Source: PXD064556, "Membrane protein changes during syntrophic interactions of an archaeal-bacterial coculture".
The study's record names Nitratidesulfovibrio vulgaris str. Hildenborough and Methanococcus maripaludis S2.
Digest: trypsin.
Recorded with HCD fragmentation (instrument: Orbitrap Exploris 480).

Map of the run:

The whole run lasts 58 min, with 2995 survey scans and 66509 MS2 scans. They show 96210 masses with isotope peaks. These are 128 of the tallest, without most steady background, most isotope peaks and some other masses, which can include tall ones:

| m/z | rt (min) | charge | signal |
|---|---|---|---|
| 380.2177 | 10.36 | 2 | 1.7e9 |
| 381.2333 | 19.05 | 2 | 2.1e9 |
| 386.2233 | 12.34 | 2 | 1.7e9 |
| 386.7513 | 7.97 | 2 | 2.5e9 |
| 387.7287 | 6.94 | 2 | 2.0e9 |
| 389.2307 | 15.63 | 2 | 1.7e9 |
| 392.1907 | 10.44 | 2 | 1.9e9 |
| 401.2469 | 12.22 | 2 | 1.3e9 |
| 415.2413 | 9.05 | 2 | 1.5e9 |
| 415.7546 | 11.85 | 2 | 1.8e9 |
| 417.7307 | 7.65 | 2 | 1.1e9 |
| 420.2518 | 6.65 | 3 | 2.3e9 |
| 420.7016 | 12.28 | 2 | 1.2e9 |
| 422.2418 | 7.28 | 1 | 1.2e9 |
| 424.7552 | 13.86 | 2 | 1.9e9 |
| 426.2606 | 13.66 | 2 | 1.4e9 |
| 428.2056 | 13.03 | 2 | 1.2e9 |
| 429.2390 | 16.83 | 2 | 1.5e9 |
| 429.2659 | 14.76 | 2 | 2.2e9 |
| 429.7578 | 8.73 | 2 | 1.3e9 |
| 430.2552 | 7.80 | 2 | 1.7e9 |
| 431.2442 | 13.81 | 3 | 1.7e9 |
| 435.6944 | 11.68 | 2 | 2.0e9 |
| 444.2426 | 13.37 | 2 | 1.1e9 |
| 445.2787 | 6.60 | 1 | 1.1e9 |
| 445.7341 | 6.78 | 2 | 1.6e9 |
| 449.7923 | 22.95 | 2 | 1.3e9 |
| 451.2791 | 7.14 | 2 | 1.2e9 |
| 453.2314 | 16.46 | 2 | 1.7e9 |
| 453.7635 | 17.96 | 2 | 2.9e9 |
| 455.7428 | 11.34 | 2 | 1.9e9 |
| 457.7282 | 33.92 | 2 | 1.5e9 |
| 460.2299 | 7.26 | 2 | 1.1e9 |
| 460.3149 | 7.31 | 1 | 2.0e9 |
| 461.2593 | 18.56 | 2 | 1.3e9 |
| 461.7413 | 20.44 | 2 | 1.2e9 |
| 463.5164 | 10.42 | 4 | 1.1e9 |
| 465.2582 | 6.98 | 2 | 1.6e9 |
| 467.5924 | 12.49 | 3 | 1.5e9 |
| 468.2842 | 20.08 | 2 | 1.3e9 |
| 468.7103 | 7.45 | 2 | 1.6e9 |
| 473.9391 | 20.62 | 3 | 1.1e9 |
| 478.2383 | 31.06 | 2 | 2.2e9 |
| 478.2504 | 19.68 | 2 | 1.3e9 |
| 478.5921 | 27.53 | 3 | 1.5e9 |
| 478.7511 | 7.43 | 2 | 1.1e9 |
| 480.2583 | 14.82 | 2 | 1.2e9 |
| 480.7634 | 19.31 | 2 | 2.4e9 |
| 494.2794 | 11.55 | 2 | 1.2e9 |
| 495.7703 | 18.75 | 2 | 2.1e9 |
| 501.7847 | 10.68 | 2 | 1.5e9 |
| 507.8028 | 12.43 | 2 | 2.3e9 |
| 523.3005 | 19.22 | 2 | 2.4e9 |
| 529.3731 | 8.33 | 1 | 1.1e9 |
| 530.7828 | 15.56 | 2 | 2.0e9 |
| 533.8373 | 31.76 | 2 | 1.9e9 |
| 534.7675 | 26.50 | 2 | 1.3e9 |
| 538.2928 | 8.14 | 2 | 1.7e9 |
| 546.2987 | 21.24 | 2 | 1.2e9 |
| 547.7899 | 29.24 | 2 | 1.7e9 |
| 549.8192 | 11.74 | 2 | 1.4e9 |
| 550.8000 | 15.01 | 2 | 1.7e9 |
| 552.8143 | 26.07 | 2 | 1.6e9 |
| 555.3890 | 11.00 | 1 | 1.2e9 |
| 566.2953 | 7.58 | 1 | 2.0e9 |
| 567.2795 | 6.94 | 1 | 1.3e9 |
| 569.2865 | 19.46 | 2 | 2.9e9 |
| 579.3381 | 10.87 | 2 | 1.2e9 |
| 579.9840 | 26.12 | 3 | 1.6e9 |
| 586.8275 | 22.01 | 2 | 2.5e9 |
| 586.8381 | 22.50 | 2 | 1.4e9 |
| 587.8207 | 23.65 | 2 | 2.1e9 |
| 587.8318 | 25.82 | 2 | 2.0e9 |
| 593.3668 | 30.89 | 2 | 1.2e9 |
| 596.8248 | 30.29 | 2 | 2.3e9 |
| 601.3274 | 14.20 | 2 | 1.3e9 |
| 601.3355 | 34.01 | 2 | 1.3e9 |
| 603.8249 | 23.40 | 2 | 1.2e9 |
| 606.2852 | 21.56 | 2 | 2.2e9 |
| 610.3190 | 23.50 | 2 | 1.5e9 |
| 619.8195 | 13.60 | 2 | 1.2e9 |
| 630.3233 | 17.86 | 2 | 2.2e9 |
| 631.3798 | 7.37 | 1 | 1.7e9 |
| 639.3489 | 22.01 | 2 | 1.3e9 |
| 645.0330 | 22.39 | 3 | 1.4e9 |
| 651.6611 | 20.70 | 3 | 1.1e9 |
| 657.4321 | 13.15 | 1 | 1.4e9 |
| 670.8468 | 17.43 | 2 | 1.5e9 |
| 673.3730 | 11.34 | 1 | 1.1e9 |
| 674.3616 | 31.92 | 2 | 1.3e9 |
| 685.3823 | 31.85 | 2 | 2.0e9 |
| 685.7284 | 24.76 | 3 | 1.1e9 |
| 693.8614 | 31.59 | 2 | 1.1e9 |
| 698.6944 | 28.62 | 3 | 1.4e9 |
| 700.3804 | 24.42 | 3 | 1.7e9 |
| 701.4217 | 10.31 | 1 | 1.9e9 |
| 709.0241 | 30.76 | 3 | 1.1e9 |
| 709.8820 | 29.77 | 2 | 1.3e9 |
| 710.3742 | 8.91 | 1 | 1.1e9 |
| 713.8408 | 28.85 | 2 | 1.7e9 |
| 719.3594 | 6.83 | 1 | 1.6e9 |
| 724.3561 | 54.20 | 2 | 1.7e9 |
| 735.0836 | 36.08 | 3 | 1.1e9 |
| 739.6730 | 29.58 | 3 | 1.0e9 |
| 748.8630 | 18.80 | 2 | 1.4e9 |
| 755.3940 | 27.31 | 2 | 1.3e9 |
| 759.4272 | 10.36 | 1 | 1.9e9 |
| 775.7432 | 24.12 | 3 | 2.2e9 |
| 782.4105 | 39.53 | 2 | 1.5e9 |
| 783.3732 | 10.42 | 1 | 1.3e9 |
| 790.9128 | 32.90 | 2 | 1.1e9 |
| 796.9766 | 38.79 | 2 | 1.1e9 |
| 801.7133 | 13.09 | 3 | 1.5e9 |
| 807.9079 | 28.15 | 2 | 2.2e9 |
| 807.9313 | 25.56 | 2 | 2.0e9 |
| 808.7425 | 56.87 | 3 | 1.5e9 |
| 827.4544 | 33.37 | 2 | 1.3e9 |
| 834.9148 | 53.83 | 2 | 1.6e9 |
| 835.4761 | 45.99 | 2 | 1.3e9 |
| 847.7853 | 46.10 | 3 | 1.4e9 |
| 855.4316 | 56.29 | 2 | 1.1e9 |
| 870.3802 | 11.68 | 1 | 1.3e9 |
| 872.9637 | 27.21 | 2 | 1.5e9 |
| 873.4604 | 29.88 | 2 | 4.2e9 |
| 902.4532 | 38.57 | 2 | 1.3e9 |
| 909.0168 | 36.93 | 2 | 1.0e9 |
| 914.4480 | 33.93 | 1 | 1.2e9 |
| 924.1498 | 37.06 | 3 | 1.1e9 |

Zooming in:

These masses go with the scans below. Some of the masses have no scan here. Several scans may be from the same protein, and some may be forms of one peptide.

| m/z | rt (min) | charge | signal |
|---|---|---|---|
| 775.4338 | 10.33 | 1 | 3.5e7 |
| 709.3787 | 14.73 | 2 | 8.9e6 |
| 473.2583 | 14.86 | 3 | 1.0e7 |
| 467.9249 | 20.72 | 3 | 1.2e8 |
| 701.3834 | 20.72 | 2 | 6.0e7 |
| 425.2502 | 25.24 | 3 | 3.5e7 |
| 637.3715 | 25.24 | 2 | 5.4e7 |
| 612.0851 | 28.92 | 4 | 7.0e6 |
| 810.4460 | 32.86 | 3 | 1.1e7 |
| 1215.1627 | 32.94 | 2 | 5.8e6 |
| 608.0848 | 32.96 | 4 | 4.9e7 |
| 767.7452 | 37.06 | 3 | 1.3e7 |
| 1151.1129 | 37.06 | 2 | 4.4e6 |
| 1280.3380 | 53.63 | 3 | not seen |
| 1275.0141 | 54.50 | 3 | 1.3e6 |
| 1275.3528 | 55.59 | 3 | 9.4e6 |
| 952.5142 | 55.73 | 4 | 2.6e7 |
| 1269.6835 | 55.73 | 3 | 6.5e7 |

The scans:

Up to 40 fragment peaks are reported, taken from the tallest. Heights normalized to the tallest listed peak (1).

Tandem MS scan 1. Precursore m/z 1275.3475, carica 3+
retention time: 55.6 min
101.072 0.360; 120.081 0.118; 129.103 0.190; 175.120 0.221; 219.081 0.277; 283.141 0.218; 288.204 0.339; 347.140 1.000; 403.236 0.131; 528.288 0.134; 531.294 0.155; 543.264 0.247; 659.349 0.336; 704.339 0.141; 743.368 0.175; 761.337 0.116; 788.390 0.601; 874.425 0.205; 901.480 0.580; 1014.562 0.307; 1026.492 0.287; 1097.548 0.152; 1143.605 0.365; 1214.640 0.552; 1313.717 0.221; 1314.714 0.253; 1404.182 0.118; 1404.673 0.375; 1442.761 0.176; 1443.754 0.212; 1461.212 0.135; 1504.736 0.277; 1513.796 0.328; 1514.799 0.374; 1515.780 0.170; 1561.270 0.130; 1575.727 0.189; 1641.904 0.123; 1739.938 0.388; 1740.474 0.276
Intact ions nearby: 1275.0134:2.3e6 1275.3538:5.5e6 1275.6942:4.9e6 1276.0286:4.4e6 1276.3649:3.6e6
Best match: M[Oxidation]AQPVSMIINKPLITANIGDSVAEVAEILEQQDIR isolated at M+1 (prob. 70%) or M[Oxidation]AQPVSMIINKPLITAN[Deamidated]IGDSVAEVAEILEQQDIR (prob. 10%) or M[Oxidation]AQPVSMIIN[Deamidated]KPLITANIGDSVAEVAEILEQQDIR (prob. 5%)
Peak identities (first sequence): 101.072 [imm(Q)] | 175.120 [y1] | 219.081 [b2] | 283.141 [b3-CH4SO] | 288.204 [y2] | 347.140 [b3] | 403.236 [y3] | 528.288 [int(PVSMI)] | 531.294 [y4] | 543.264 [b5] | 659.349 [y5] | 761.337 [b7] | 788.390 [y6] | 874.425 [b8] | 901.480 [y7] | 1014.562 [y8] | 1143.605 [y9] | 1214.640 [y10] | 1313.717 [y11] | 1314.714 [y11 M+1] | 1442.761 [y12] | 1443.754 [y12 M+1] | 1513.796 [y13] | 1514.799 [y13 M+1]

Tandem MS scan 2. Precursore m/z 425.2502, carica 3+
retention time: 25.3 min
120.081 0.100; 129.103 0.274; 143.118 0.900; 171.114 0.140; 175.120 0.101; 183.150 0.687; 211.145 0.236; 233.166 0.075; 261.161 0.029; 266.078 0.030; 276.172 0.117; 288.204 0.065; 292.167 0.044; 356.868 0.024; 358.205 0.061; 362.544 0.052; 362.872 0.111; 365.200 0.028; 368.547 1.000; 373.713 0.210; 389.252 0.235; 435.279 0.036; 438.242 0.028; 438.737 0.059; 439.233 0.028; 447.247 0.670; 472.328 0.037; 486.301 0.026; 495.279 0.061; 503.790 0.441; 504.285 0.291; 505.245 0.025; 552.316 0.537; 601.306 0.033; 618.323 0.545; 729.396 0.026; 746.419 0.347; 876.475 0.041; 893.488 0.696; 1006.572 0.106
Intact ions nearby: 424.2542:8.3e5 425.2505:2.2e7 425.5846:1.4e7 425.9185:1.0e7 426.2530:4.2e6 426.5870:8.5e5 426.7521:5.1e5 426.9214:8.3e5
Best match: GIPIFKNDTLR (prob. 99%)
Peak identities: 120.081 [imm(F)] | 143.118 [a2] | 171.114 [b2] | 175.120 [y1] | 183.150 [int(IP-CO)] | 211.145 [int(IP)] | 233.166 [int(IF-CO)] | 261.161 [int(IF)] | 276.172 [int(FK)] | 288.204 [y2] | 365.200 [y6-NH3²⁺] | 368.547 [y9³⁺] | 373.713 [y6²⁺] | 389.252 [y3] | 438.242 [y7-H2O²⁺] | 438.737 [y7-NH3²⁺] | 447.247 [y7²⁺] | 495.279 [y8-NH3²⁺] | 503.790 [y8²⁺] | 504.285 [y4] | 505.245 [int(FKND)] | 552.316 [y9²⁺] | 618.323 [y5] | 729.396 [y6-NH3] | 746.419 [y6] | 893.488 [y7] | 1006.572 [y8]

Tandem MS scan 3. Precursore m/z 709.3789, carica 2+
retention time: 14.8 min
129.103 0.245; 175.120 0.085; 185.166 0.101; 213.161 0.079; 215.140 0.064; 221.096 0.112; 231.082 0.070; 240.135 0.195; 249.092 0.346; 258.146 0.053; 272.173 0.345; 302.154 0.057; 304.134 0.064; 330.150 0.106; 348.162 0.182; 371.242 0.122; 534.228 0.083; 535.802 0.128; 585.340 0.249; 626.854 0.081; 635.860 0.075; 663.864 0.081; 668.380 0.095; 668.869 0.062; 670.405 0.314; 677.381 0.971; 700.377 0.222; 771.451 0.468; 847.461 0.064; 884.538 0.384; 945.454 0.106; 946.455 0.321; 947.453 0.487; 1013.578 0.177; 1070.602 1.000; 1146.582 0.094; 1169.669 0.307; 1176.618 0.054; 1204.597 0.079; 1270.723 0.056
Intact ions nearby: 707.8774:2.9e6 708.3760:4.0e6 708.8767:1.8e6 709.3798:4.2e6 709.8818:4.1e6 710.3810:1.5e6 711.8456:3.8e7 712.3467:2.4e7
Best match: M[Oxidation]TVGELTGNKVPR (prob. 99%)
Peak identities: 175.120 [y1] | 215.140 [int(LT)] | 221.096 [a2] | 231.082 [b2-H2O] | 240.135 [int(TVG-H2O)] | 249.092 [b2] | 258.146 [int(TVG)] | 272.173 [y2] | 330.150 [b3-H2O] | 348.162 [b3] | 371.242 [y3] | 534.228 [b5] | 535.802 [y10²⁺] | 585.340 [y11²⁺] | 626.854 [y12-H2O²⁺] | 635.860 [y12²⁺] | 670.405 [y6] | 677.381 [precursor-CH4SO²⁺] | 700.377 [precursor-H2O²⁺] | 771.451 [y7] | 884.538 [y8] | 1013.578 [y9] | 1070.602 [y10] | 1146.582 [b11] | 1169.669 [y11] | 1270.723 [y12]

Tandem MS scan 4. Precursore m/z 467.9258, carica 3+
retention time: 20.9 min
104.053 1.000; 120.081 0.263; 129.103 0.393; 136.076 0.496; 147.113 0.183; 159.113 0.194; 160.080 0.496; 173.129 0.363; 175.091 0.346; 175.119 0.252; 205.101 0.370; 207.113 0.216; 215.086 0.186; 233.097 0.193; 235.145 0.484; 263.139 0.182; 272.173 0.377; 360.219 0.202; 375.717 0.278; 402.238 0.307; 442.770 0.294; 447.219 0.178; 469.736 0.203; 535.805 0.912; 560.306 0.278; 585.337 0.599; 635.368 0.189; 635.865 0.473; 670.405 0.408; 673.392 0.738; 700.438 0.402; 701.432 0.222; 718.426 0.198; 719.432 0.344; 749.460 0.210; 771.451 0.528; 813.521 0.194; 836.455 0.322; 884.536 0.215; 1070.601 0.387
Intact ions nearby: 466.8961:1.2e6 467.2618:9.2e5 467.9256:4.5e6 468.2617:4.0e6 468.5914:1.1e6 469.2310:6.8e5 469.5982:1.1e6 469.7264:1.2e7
Compared with scan 3, the neutral mass is about 15.99 Da lighter. Recurring here: that scan's y2, y6, y7, y8, y10, y10²⁺, y11²⁺ and y12²⁺. Shifted by that mass: scan 3's b2 to 233.097.
Best match: MTVGELTGNKVPR (prob. 99%)
Peak identities: 104.053 [imm(M)] | 175.119 [y1] | 205.101 [a2] | 215.086 [b2-H2O] | 233.097 [b2] | 272.173 [y2] | 442.770 [y8²⁺] | 535.805 [y10²⁺] | 585.337 [y11²⁺] | 635.865 [y12²⁺] | 670.405 [y6] | 771.451 [y7] | 884.536 [y8] | 1070.601 [y10]

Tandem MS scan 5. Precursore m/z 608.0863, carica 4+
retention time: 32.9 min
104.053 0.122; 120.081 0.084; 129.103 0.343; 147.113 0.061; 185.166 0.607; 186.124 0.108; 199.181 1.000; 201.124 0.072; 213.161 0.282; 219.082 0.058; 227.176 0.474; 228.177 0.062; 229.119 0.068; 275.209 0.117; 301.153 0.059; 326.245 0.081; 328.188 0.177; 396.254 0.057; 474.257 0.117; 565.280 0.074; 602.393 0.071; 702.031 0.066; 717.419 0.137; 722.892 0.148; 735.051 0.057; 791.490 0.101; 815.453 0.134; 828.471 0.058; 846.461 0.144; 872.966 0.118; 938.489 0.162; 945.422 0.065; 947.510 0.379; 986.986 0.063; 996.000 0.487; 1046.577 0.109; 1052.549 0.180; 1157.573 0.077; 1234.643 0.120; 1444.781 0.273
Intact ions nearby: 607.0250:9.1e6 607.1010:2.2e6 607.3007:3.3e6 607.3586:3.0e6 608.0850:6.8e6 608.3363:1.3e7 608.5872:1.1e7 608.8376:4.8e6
Best match: LIVLDMDGKPIGMVTEDDIVKK (prob. 99%)
Peak identities: 104.053 [imm(M)] | 129.103 [y1-H2O] | 147.113 [y1] | 185.166 [int(IV-CO)] | 186.124 [int(GK)] | 199.181 [a2] | 201.124 [int(VT)] | 213.161 [int(IV)] | 227.176 [b2] | 228.177 [b2 M+1] | 229.119 [int(LD)] | 275.209 [y2] | 301.153 [int(DGK)] | 326.245 [b3] | 328.188 [int(VLD)] | 474.257 [y8²⁺] | 602.393 [y5] | 702.031 [y19³⁺] | 717.419 [y6] | 722.892 [y13²⁺] | 735.051 [y20³⁺] | 815.453 [y15²⁺] | 846.461 [y7] | 872.966 [y16²⁺] | 938.489 [y17²⁺] | 947.510 [y8] | 986.986 [y18-H2O²⁺] | 996.000 [y18²⁺] | 1046.577 [y9] | 1052.549 [y19²⁺] | 1234.643 [y11] | 1444.781 [y13]

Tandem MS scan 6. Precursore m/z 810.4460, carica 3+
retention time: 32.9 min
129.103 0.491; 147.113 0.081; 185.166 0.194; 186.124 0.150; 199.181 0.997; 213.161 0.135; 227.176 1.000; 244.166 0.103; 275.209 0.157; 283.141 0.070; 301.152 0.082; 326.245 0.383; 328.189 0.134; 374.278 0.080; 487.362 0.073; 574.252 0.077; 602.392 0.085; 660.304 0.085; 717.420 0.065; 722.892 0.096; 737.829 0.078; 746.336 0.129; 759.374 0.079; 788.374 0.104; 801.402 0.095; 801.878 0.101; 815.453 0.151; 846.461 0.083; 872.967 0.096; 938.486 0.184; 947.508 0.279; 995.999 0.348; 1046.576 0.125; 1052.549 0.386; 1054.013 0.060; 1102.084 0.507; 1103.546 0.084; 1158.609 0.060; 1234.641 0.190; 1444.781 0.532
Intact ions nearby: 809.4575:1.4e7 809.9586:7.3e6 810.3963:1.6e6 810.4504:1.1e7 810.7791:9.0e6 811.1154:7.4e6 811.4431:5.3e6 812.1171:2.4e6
Same neutral mass as scan 5, in a different charge state and at about the same time. Recurring here: scan 5's y11, y13, y13²⁺, y15²⁺, y16²⁺, y17²⁺, y18²⁺ and y19²⁺.
Best match: LIVLDMDGKPIGMVTEDDIVKK (prob. 99%)
Peak identities: 129.103 [y1-H2O] | 147.113 [y1] | 185.166 [int(IV-CO)] | 186.124 [int(GK)] | 199.181 [a2] | 213.161 [int(IV)] | 227.176 [b2] | 275.209 [y2] | 301.152 [int(DGK)] | 326.245 [b3] | 328.189 [int(VLD)] | 374.278 [y3] | 487.362 [y4] | 602.392 [y5] | 717.420 [y6] | 722.892 [y13²⁺] | 815.453 [y15²⁺] | 846.461 [y7] | 872.967 [y16²⁺] | 938.486 [y17²⁺] | 947.508 [y8] | 995.999 [y18²⁺] | 1046.576 [y9] | 1052.549 [y19²⁺] | 1102.084 [y20²⁺] | 1158.609 [y21²⁺] | 1234.641 [y11] | 1444.781 [y13]

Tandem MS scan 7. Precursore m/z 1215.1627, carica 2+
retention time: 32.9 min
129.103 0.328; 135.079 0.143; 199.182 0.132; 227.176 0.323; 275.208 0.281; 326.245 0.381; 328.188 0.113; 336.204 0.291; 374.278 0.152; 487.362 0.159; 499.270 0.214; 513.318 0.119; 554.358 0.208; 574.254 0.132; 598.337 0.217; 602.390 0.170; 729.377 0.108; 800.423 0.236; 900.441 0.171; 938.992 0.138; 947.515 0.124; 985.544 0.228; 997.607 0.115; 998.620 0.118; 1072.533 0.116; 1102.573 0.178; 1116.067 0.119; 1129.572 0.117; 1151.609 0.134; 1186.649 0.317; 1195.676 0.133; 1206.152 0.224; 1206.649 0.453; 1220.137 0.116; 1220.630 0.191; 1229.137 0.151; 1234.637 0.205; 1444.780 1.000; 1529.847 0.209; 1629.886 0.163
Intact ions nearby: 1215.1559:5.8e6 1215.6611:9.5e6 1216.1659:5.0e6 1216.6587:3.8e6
Same neutral mass as scan 5, in a different charge state and at about the same time. Recurring here: scan 5's b2, b3, y2, y5, y8, y11 and y13.
Best match: LIVLDMDGKPIGMVTEDDIVKK (prob. 99%)
Peak identities: 129.103 [y1-H2O] | 199.182 [a2] | 227.176 [b2] | 275.208 [y2] | 326.245 [b3] | 328.188 [int(VLD)] | 374.278 [y3] | 487.362 [y4] | 554.358 [b5] | 598.337 [b11²⁺] | 602.390 [y5] | 800.423 [b7] | 947.515 [y8] | 985.544 [b9] | 1195.676 [b11] | 1206.152 [precursor-H2O²⁺] | 1206.649 [precursor-NH3²⁺] | 1234.637 [y11] | 1444.780 [y13] | 1629.886 [y15]
Likely co-fragmented peptide: VVHYVMGNPSAEFPVQVQLVSK (2+), giving 336.204 [b3] | 499.270 [b4] | 729.377 [b6] | 900.441 [b8] | 997.607 [y9]

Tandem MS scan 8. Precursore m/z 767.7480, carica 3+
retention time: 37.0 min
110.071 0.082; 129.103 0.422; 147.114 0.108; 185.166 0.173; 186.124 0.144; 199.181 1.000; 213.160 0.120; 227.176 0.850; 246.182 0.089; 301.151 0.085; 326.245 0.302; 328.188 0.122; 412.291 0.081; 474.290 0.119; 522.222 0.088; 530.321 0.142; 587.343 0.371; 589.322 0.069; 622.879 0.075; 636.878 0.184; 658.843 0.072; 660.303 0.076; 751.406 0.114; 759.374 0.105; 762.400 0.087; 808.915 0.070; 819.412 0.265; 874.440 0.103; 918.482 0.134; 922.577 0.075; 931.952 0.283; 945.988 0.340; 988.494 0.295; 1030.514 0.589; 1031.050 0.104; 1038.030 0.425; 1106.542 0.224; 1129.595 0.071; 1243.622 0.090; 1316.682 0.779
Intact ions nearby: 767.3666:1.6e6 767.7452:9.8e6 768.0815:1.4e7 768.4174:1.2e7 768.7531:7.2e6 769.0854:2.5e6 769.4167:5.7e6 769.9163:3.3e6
Compared with scan 7, the neutral mass is about 128.09 Da lighter. Recurring here: scan 7's b2 and b3. Shifted by that mass: that scan's y3 to 246.182 (y2 here), y5 to 474.290 (y4 here), y8 to 819.412 (y7 here), y11 to 1106.542 (y10 here), y13 to 1316.682 (y12 here).
Best match: LIVLDMDGKPIGMVTEDDIVK (prob. 99%)
Peak identities: 129.103 [y1-H2O] | 147.114 [y1] | 185.166 [int(IV-CO)] | 186.124 [int(GK)] | 199.181 [a2] | 213.160 [int(IV)] | 227.176 [b2] | 246.182 [y2] | 301.151 [int(DGK)] | 326.245 [b3] | 328.188 [int(VLD)] | 474.290 [y4] | 589.322 [y5] | 658.843 [y12²⁺] | 751.406 [y14²⁺] | 808.915 [y15²⁺] | 819.412 [y7] | 874.440 [y16²⁺] | 918.482 [y8] | 931.952 [y17²⁺] | 988.494 [y18²⁺] | 1038.030 [y19²⁺] | 1106.542 [y10] | 1316.682 [y12]

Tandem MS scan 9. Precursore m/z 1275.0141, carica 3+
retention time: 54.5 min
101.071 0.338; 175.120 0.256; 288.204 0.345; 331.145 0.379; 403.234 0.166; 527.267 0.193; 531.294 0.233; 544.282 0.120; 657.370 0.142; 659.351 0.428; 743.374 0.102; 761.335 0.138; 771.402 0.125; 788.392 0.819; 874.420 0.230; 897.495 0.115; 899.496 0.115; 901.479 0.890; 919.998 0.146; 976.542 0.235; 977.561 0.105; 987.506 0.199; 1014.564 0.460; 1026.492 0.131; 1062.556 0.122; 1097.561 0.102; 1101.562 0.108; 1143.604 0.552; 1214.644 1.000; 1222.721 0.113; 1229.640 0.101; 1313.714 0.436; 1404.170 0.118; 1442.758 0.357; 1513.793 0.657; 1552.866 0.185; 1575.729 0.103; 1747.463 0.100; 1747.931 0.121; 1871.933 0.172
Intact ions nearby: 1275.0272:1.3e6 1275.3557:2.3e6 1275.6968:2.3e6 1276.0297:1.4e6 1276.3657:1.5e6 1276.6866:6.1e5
Best match: MAQPVSM[Oxidation]IINKPLITANIGDSVAEVAEILEQQDIR (prob. 99%)
Peak identities: 101.071 [imm(Q)] | 175.120 [y1] | 288.204 [y2] | 331.145 [b3] | 403.234 [y3] | 527.267 [b5] | 531.294 [y4] | 544.282 [int(PVSM[Oxidation]I)] | 657.370 [int(PVSM[Oxidation]II)] | 659.351 [y5] | 761.335 [b7] | 788.392 [y6] | 874.420 [b8] | 901.479 [y7] | 919.998 [b17²⁺] | 976.542 [b18²⁺] | 987.506 [b9] | 1014.564 [y8] | 1097.561 [b21-NH3²⁺] | 1143.604 [y9] | 1214.644 [y10] | 1229.640 [b11] | 1313.714 [y11] | 1442.758 [y12] | 1513.793 [y13] | 1552.866 [b14] | 1871.933 [y17]

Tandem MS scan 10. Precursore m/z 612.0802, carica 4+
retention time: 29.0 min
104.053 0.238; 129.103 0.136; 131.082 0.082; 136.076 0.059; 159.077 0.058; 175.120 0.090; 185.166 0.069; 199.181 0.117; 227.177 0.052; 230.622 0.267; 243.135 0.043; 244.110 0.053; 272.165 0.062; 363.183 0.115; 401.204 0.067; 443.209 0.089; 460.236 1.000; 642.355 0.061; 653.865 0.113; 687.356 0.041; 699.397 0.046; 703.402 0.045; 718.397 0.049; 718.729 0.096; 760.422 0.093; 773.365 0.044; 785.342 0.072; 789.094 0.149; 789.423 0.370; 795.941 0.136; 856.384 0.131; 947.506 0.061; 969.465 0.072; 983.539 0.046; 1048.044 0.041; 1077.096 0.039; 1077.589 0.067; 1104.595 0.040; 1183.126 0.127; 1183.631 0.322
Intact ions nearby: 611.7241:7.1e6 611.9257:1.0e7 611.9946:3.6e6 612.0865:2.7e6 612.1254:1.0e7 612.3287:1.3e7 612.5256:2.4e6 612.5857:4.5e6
Best match: LIVLDMDGKPIGM[Oxidation]VTEDDIVKK (prob. 40%) or LIVLDM[Oxidation]DGKPIGMVTEDDIVKK (prob. 20%)
Peak identities (first sequence): 104.053 [imm(M)] | 129.103 [y1-H2O] | 199.181 [a2] | 227.177 [b2] | 699.397 [y6-H2O] | 947.506 [y8]

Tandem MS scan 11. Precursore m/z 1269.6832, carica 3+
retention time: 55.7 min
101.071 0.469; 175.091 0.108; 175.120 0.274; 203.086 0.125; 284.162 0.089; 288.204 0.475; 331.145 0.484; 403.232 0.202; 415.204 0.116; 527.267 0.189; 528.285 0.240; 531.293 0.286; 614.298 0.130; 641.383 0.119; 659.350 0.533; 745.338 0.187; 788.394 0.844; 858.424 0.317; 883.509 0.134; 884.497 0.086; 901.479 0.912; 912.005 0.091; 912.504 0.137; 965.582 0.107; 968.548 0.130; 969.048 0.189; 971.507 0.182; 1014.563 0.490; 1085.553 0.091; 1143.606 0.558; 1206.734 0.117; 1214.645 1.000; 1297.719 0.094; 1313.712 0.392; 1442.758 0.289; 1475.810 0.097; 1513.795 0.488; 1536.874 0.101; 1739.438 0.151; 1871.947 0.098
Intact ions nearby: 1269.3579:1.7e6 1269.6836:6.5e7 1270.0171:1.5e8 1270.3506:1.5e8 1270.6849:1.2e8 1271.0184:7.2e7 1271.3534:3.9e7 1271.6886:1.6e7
Compared with scan 9, this peptide measures about 15.99 Da lighter. The peaks in common include scan 9's y7, y8, y9, y10, y11, y12, y13 and y17. Shifted by that mass, divided by the ion's charge: scan 9's b7 to 745.338, b8 to 858.424, b9 to 971.507, b14 to 1536.874, b17²⁺ to 912.005.
Best match: MAQPVSMIINKPLITANIGDSVAEVAEILEQQDIR (prob. 99%)
Peak identities: 101.071 [imm(Q)] | 175.091 [a2] | 175.120 [y1] | 203.086 [b2] | 284.162 [int(PVS)] | 288.204 [y2] | 331.145 [b3] | 403.232 [y3] | 415.204 [int(PVSM)] | 527.267 [b5] | 528.285 [int(PVSMI)] | 531.293 [y4] | 614.298 [b6] | 659.350 [y5] | 745.338 [b7] | 788.394 [y6] | 858.424 [b8] | 901.479 [y7] | 912.005 [b17²⁺] | 912.504 [b17²⁺ M+1] | 968.548 [b18²⁺] | 969.048 [b18²⁺ M+1] | 971.507 [b9] | 1014.563 [y8] | 1085.553 [b10] | 1143.606 [y9] | 1214.645 [y10] | 1313.712 [y11] | 1442.758 [y12] | 1513.795 [y13] | 1536.874 [b14] | 1871.947 [y17]

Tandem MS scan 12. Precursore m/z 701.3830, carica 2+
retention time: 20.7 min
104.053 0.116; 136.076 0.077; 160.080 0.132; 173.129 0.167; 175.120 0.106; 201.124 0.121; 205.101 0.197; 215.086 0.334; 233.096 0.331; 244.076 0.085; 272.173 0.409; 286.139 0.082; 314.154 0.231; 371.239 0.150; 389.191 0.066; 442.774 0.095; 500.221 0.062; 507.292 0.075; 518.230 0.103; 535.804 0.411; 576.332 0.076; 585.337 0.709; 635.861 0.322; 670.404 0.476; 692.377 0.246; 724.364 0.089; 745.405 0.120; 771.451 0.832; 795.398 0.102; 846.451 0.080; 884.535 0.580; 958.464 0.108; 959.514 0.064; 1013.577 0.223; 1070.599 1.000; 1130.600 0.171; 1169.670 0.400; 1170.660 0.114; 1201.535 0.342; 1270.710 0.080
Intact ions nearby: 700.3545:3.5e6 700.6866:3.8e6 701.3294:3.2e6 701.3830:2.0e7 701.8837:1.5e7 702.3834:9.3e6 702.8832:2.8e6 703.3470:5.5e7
Same neutral mass as scan 4, in a different charge state and at about the same time. Recurring here: scan 4's y6, y7, y8, y8²⁺, y10, y10²⁺, y11²⁺ and y12²⁺.
Best match: MTVGELTGNKVPR (prob. 99%)
Peak identities: 104.053 [imm(M)] | 173.129 [int(TV-CO)] | 175.120 [y1] | 201.124 [int(TV)] | 205.101 [a2] | 215.086 [b2-H2O] | 233.096 [b2] | 272.173 [y2] | 286.139 [int(VGE)] | 314.154 [b3-H2O] | 371.239 [y3] | 389.191 [b4] | 442.774 [y8²⁺] | 500.221 [b5-H2O] | 507.292 [y9²⁺] | 518.230 [b5] | 535.804 [y10²⁺] | 576.332 [y11-H2O²⁺] | 585.337 [y11²⁺] | 635.861 [y12²⁺] | 670.404 [y6] | 692.377 [precursor-H2O²⁺] | 771.451 [y7] | 884.535 [y8] | 1013.577 [y9] | 1070.599 [y10] | 1130.600 [b11] | 1169.670 [y11] | 1270.710 [y12]

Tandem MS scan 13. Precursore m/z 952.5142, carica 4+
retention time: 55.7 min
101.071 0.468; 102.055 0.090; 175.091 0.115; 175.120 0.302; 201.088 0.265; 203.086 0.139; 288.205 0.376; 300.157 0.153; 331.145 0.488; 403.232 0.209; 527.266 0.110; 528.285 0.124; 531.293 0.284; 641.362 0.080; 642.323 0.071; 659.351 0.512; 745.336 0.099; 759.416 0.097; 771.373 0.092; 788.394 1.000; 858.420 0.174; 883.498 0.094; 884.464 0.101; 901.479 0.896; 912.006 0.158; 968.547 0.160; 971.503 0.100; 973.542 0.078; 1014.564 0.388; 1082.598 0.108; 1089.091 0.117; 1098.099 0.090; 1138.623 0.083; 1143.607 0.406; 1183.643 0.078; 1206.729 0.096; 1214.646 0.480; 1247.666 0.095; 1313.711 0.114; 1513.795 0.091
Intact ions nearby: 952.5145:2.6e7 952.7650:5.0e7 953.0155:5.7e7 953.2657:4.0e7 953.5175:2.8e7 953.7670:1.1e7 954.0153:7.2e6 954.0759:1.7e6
The same neutral mass as scan 11, in a different charge state and at about the same time. Shared peaks include that scan's y5, y6, y7, y8, y9, y10, y11 and y13.
Best match: MAQPVSMIINKPLITANIGDSVAEVAEILEQQDIR (prob. 99%)
Peak identities: 101.071 [imm(Q)] | 102.055 [imm(E)] | 175.091 [a2] | 175.120 [y1] | 201.088 [int(AE)] | 203.086 [b2] | 288.205 [y2] | 300.157 [int(VAE)] | 331.145 [b3] | 403.232 [y3] | 527.266 [b5] | 528.285 [int(PVSMI)] | 531.293 [y4] | 642.323 [y5-NH3] | 659.351 [y5] | 745.336 [b7] | 771.373 [y6-NH3] | 788.394 [y6] | 858.420 [b8] | 901.479 [y7] | 912.006 [b17²⁺] | 968.547 [b18²⁺] | 971.503 [b9] | 1014.564 [y8] | 1089.091 [b21-H2O²⁺] | 1138.623 [b22-H2O²⁺] | 1143.607 [y9] | 1214.646 [y10] | 1247.666 [b24²⁺] | 1313.711 [y11] | 1513.795 [y13]

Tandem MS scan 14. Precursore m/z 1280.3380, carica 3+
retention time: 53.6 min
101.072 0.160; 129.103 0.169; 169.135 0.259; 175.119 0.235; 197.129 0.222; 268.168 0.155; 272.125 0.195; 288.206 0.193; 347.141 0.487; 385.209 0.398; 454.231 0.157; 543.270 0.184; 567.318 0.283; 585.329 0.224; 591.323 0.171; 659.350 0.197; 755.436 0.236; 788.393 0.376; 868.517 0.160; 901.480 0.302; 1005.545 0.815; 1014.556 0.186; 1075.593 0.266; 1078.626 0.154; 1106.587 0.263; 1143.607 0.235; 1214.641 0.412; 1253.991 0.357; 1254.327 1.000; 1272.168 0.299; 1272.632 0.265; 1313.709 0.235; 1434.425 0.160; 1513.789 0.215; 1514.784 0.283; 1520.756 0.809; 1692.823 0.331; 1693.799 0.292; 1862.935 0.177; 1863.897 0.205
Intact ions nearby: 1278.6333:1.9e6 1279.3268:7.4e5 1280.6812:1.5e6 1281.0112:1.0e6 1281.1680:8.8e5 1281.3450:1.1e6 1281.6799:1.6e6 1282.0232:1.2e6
Relative to scan 9, the neutral mass is about 15.97 Da heavier. Recurring here: scan 9's y5, y6, y7, y8, y9, y10, y11 and y13.
Best match: M[Oxidation]AQPVSM[Oxidation]IINKPLITANIGDSVAEVAEILEQQDIR (prob. 90%)
Peak identities: 101.072 [imm(Q)] | 175.119 [y1] | 288.206 [y2] | 347.141 [b3] | 659.350 [y5] | 788.393 [y6] | 901.480 [y7] | 1014.556 [y8] | 1143.607 [y9] | 1214.641 [y10] | 1313.709 [y11] | 1513.789 [y13] | 1514.784 [y13 M+1]
Likely co-fragmented peptide: GVDIISLGIGDPDMATPGFIIEAMK (2+), giving 272.125 [b3] | 385.209 [b4] | 585.329 [b6] | 591.323 [y5] | 755.436 [b8] | 868.517 [b9] | 1005.545 [y9] | 1520.756 [y14]

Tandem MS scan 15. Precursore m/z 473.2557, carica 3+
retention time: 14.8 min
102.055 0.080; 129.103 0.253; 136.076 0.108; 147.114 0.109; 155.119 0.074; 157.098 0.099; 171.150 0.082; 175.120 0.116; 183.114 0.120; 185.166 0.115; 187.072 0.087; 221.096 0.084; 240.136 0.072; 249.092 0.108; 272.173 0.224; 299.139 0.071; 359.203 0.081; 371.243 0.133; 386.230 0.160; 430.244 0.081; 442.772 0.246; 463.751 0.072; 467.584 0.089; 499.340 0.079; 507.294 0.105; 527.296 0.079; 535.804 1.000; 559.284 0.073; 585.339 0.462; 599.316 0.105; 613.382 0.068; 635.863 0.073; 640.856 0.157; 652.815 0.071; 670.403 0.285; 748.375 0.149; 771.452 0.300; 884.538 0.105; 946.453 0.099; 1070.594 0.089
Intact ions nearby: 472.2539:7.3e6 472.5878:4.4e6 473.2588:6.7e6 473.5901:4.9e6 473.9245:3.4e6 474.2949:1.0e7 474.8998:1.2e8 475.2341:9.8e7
The same neutral mass as scan 3, in a different charge state and at about the same time. Recurring here: scan 3's y3, y6, y7, y8, y10, y10²⁺, y11²⁺ and y12²⁺.
Best match: M[Oxidation]TVGELTGNKVPR (prob. 99%)
Peak identities: 102.055 [imm(E)] | 129.103 [int(VG-CO)] | 157.098 [int(VG)] | 175.120 [y1] | 187.072 [int(GE)] | 221.096 [a2] | 249.092 [b2] | 272.173 [y2] | 371.243 [y3] | 386.230 [y7²⁺] | 442.772 [y8²⁺] | 467.584 [precursor-NH3³⁺] | 499.340 [y4] | 507.294 [y9²⁺] | 527.296 [y10-NH3²⁺] | 535.804 [y10²⁺] | 585.339 [y11²⁺] | 613.382 [y5] | 635.863 [y12²⁺] | 670.403 [y6] | 771.452 [y7] | 884.538 [y8] | 1070.594 [y10]

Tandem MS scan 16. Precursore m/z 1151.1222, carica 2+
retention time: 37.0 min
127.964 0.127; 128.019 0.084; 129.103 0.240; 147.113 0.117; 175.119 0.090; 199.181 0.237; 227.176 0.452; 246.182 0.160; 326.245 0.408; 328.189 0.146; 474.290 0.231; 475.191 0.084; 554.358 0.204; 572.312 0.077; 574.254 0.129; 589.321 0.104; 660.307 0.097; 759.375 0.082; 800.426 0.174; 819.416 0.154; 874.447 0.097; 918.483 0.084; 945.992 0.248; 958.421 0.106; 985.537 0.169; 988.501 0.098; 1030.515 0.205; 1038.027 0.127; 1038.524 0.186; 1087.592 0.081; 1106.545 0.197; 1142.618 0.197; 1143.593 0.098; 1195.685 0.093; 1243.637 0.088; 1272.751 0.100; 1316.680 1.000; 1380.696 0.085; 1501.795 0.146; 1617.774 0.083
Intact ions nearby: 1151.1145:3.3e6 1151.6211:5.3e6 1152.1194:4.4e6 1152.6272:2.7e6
The same neutral mass as scan 8, at another charge and at about the same time. Shared peaks include scan 8's y5, y7, y8, y10, y12, y16²⁺, y18²⁺ and y19²⁺.
Best match: LIVLDMDGKPIGMVTEDDIVK (prob. 90%)
Peak identities: 129.103 [y1-H2O] | 147.113 [y1] | 199.181 [a2] | 227.176 [b2] | 246.182 [y2] | 326.245 [b3] | 328.189 [int(VLD)] | 474.290 [y4] | 475.191 [int(LDMD)] | 554.358 [b5] | 589.321 [y5] | 800.426 [b7] | 819.416 [y7] | 874.447 [y16²⁺] | 918.483 [y8] | 985.537 [b9] | 988.501 [y18²⁺] | 1038.027 [y19²⁺] | 1038.524 [y19²⁺ M+1] | 1106.545 [y10] | 1195.685 [b11] | 1316.680 [y12] | 1501.795 [y14]

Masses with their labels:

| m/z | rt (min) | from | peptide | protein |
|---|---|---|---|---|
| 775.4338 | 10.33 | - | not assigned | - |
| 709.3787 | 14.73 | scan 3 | M[Oxidation]TVGELTGNKVPR | CBS domain-containing protein (Q6LYH5) |
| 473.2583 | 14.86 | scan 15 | M[Oxidation]TVGELTGNKVPR | CBS domain-containing protein (Q6LYH5) |
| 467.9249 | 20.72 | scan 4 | MTVGELTGNKVPR | CBS domain-containing protein (Q6LYH5) |
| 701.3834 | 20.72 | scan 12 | MTVGELTGNKVPR | CBS domain-containing protein (Q6LYH5) |
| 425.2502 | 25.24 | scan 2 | GIPIFKNDTLR | CBS domain-containing protein (Q6LYH5) |
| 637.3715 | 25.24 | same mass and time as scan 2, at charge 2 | GIPIFKNDTLR | CBS domain-containing protein (Q6LYH5) |
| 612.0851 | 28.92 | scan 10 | LIVLDMDGKPIGM[Oxidation]VTEDDIVKK (only a guess) | CBS domain-containing protein (Q6LYH5), if the peptide is right |
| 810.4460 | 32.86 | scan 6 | LIVLDMDGKPIGMVTEDDIVKK | CBS domain-containing protein (Q6LYH5) |
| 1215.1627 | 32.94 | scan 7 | LIVLDMDGKPIGMVTEDDIVKK | CBS domain-containing protein (Q6LYH5) |
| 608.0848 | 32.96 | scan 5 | LIVLDMDGKPIGMVTEDDIVKK | CBS domain-containing protein (Q6LYH5) |
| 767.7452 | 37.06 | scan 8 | LIVLDMDGKPIGMVTEDDIVK | CBS domain-containing protein (Q6LYH5) |
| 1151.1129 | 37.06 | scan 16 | LIVLDMDGKPIGMVTEDDIVK | CBS domain-containing protein (Q6LYH5) |
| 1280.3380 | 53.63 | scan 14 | M[Oxidation]AQPVSM[Oxidation]IINKPLITANIGDSVAEVAEILEQQDIR | CBS domain-containing protein (Q6LYH5) |
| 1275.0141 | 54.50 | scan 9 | MAQPVSM[Oxidation]IINKPLITANIGDSVAEVAEILEQQDIR | CBS domain-containing protein (Q6LYH5) |
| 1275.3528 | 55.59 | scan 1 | M[Oxidation]AQPVSMIINKPLITANIGDSVAEVAEILEQQDIR isolated at M+1 (modification uncertain) | CBS domain-containing protein (Q6LYH5) |
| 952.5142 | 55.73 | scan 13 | MAQPVSMIINKPLITANIGDSVAEVAEILEQQDIR | CBS domain-containing protein (Q6LYH5) |
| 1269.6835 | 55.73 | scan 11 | MAQPVSMIINKPLITANIGDSVAEVAEILEQQDIR | CBS domain-containing protein (Q6LYH5) |

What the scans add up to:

- Scans 1, 2, 3, 4, 5, 6, 7, 8, 9, 11, 12, 13, 14, 15 and 16: 5 peptides of CBS domain-containing protein (MMP1016, Q6LYH5, Methanococcus maripaludis). These scans cover residues 159-180 and 188-246 of its 413 residues. Scan 10 may belong here too.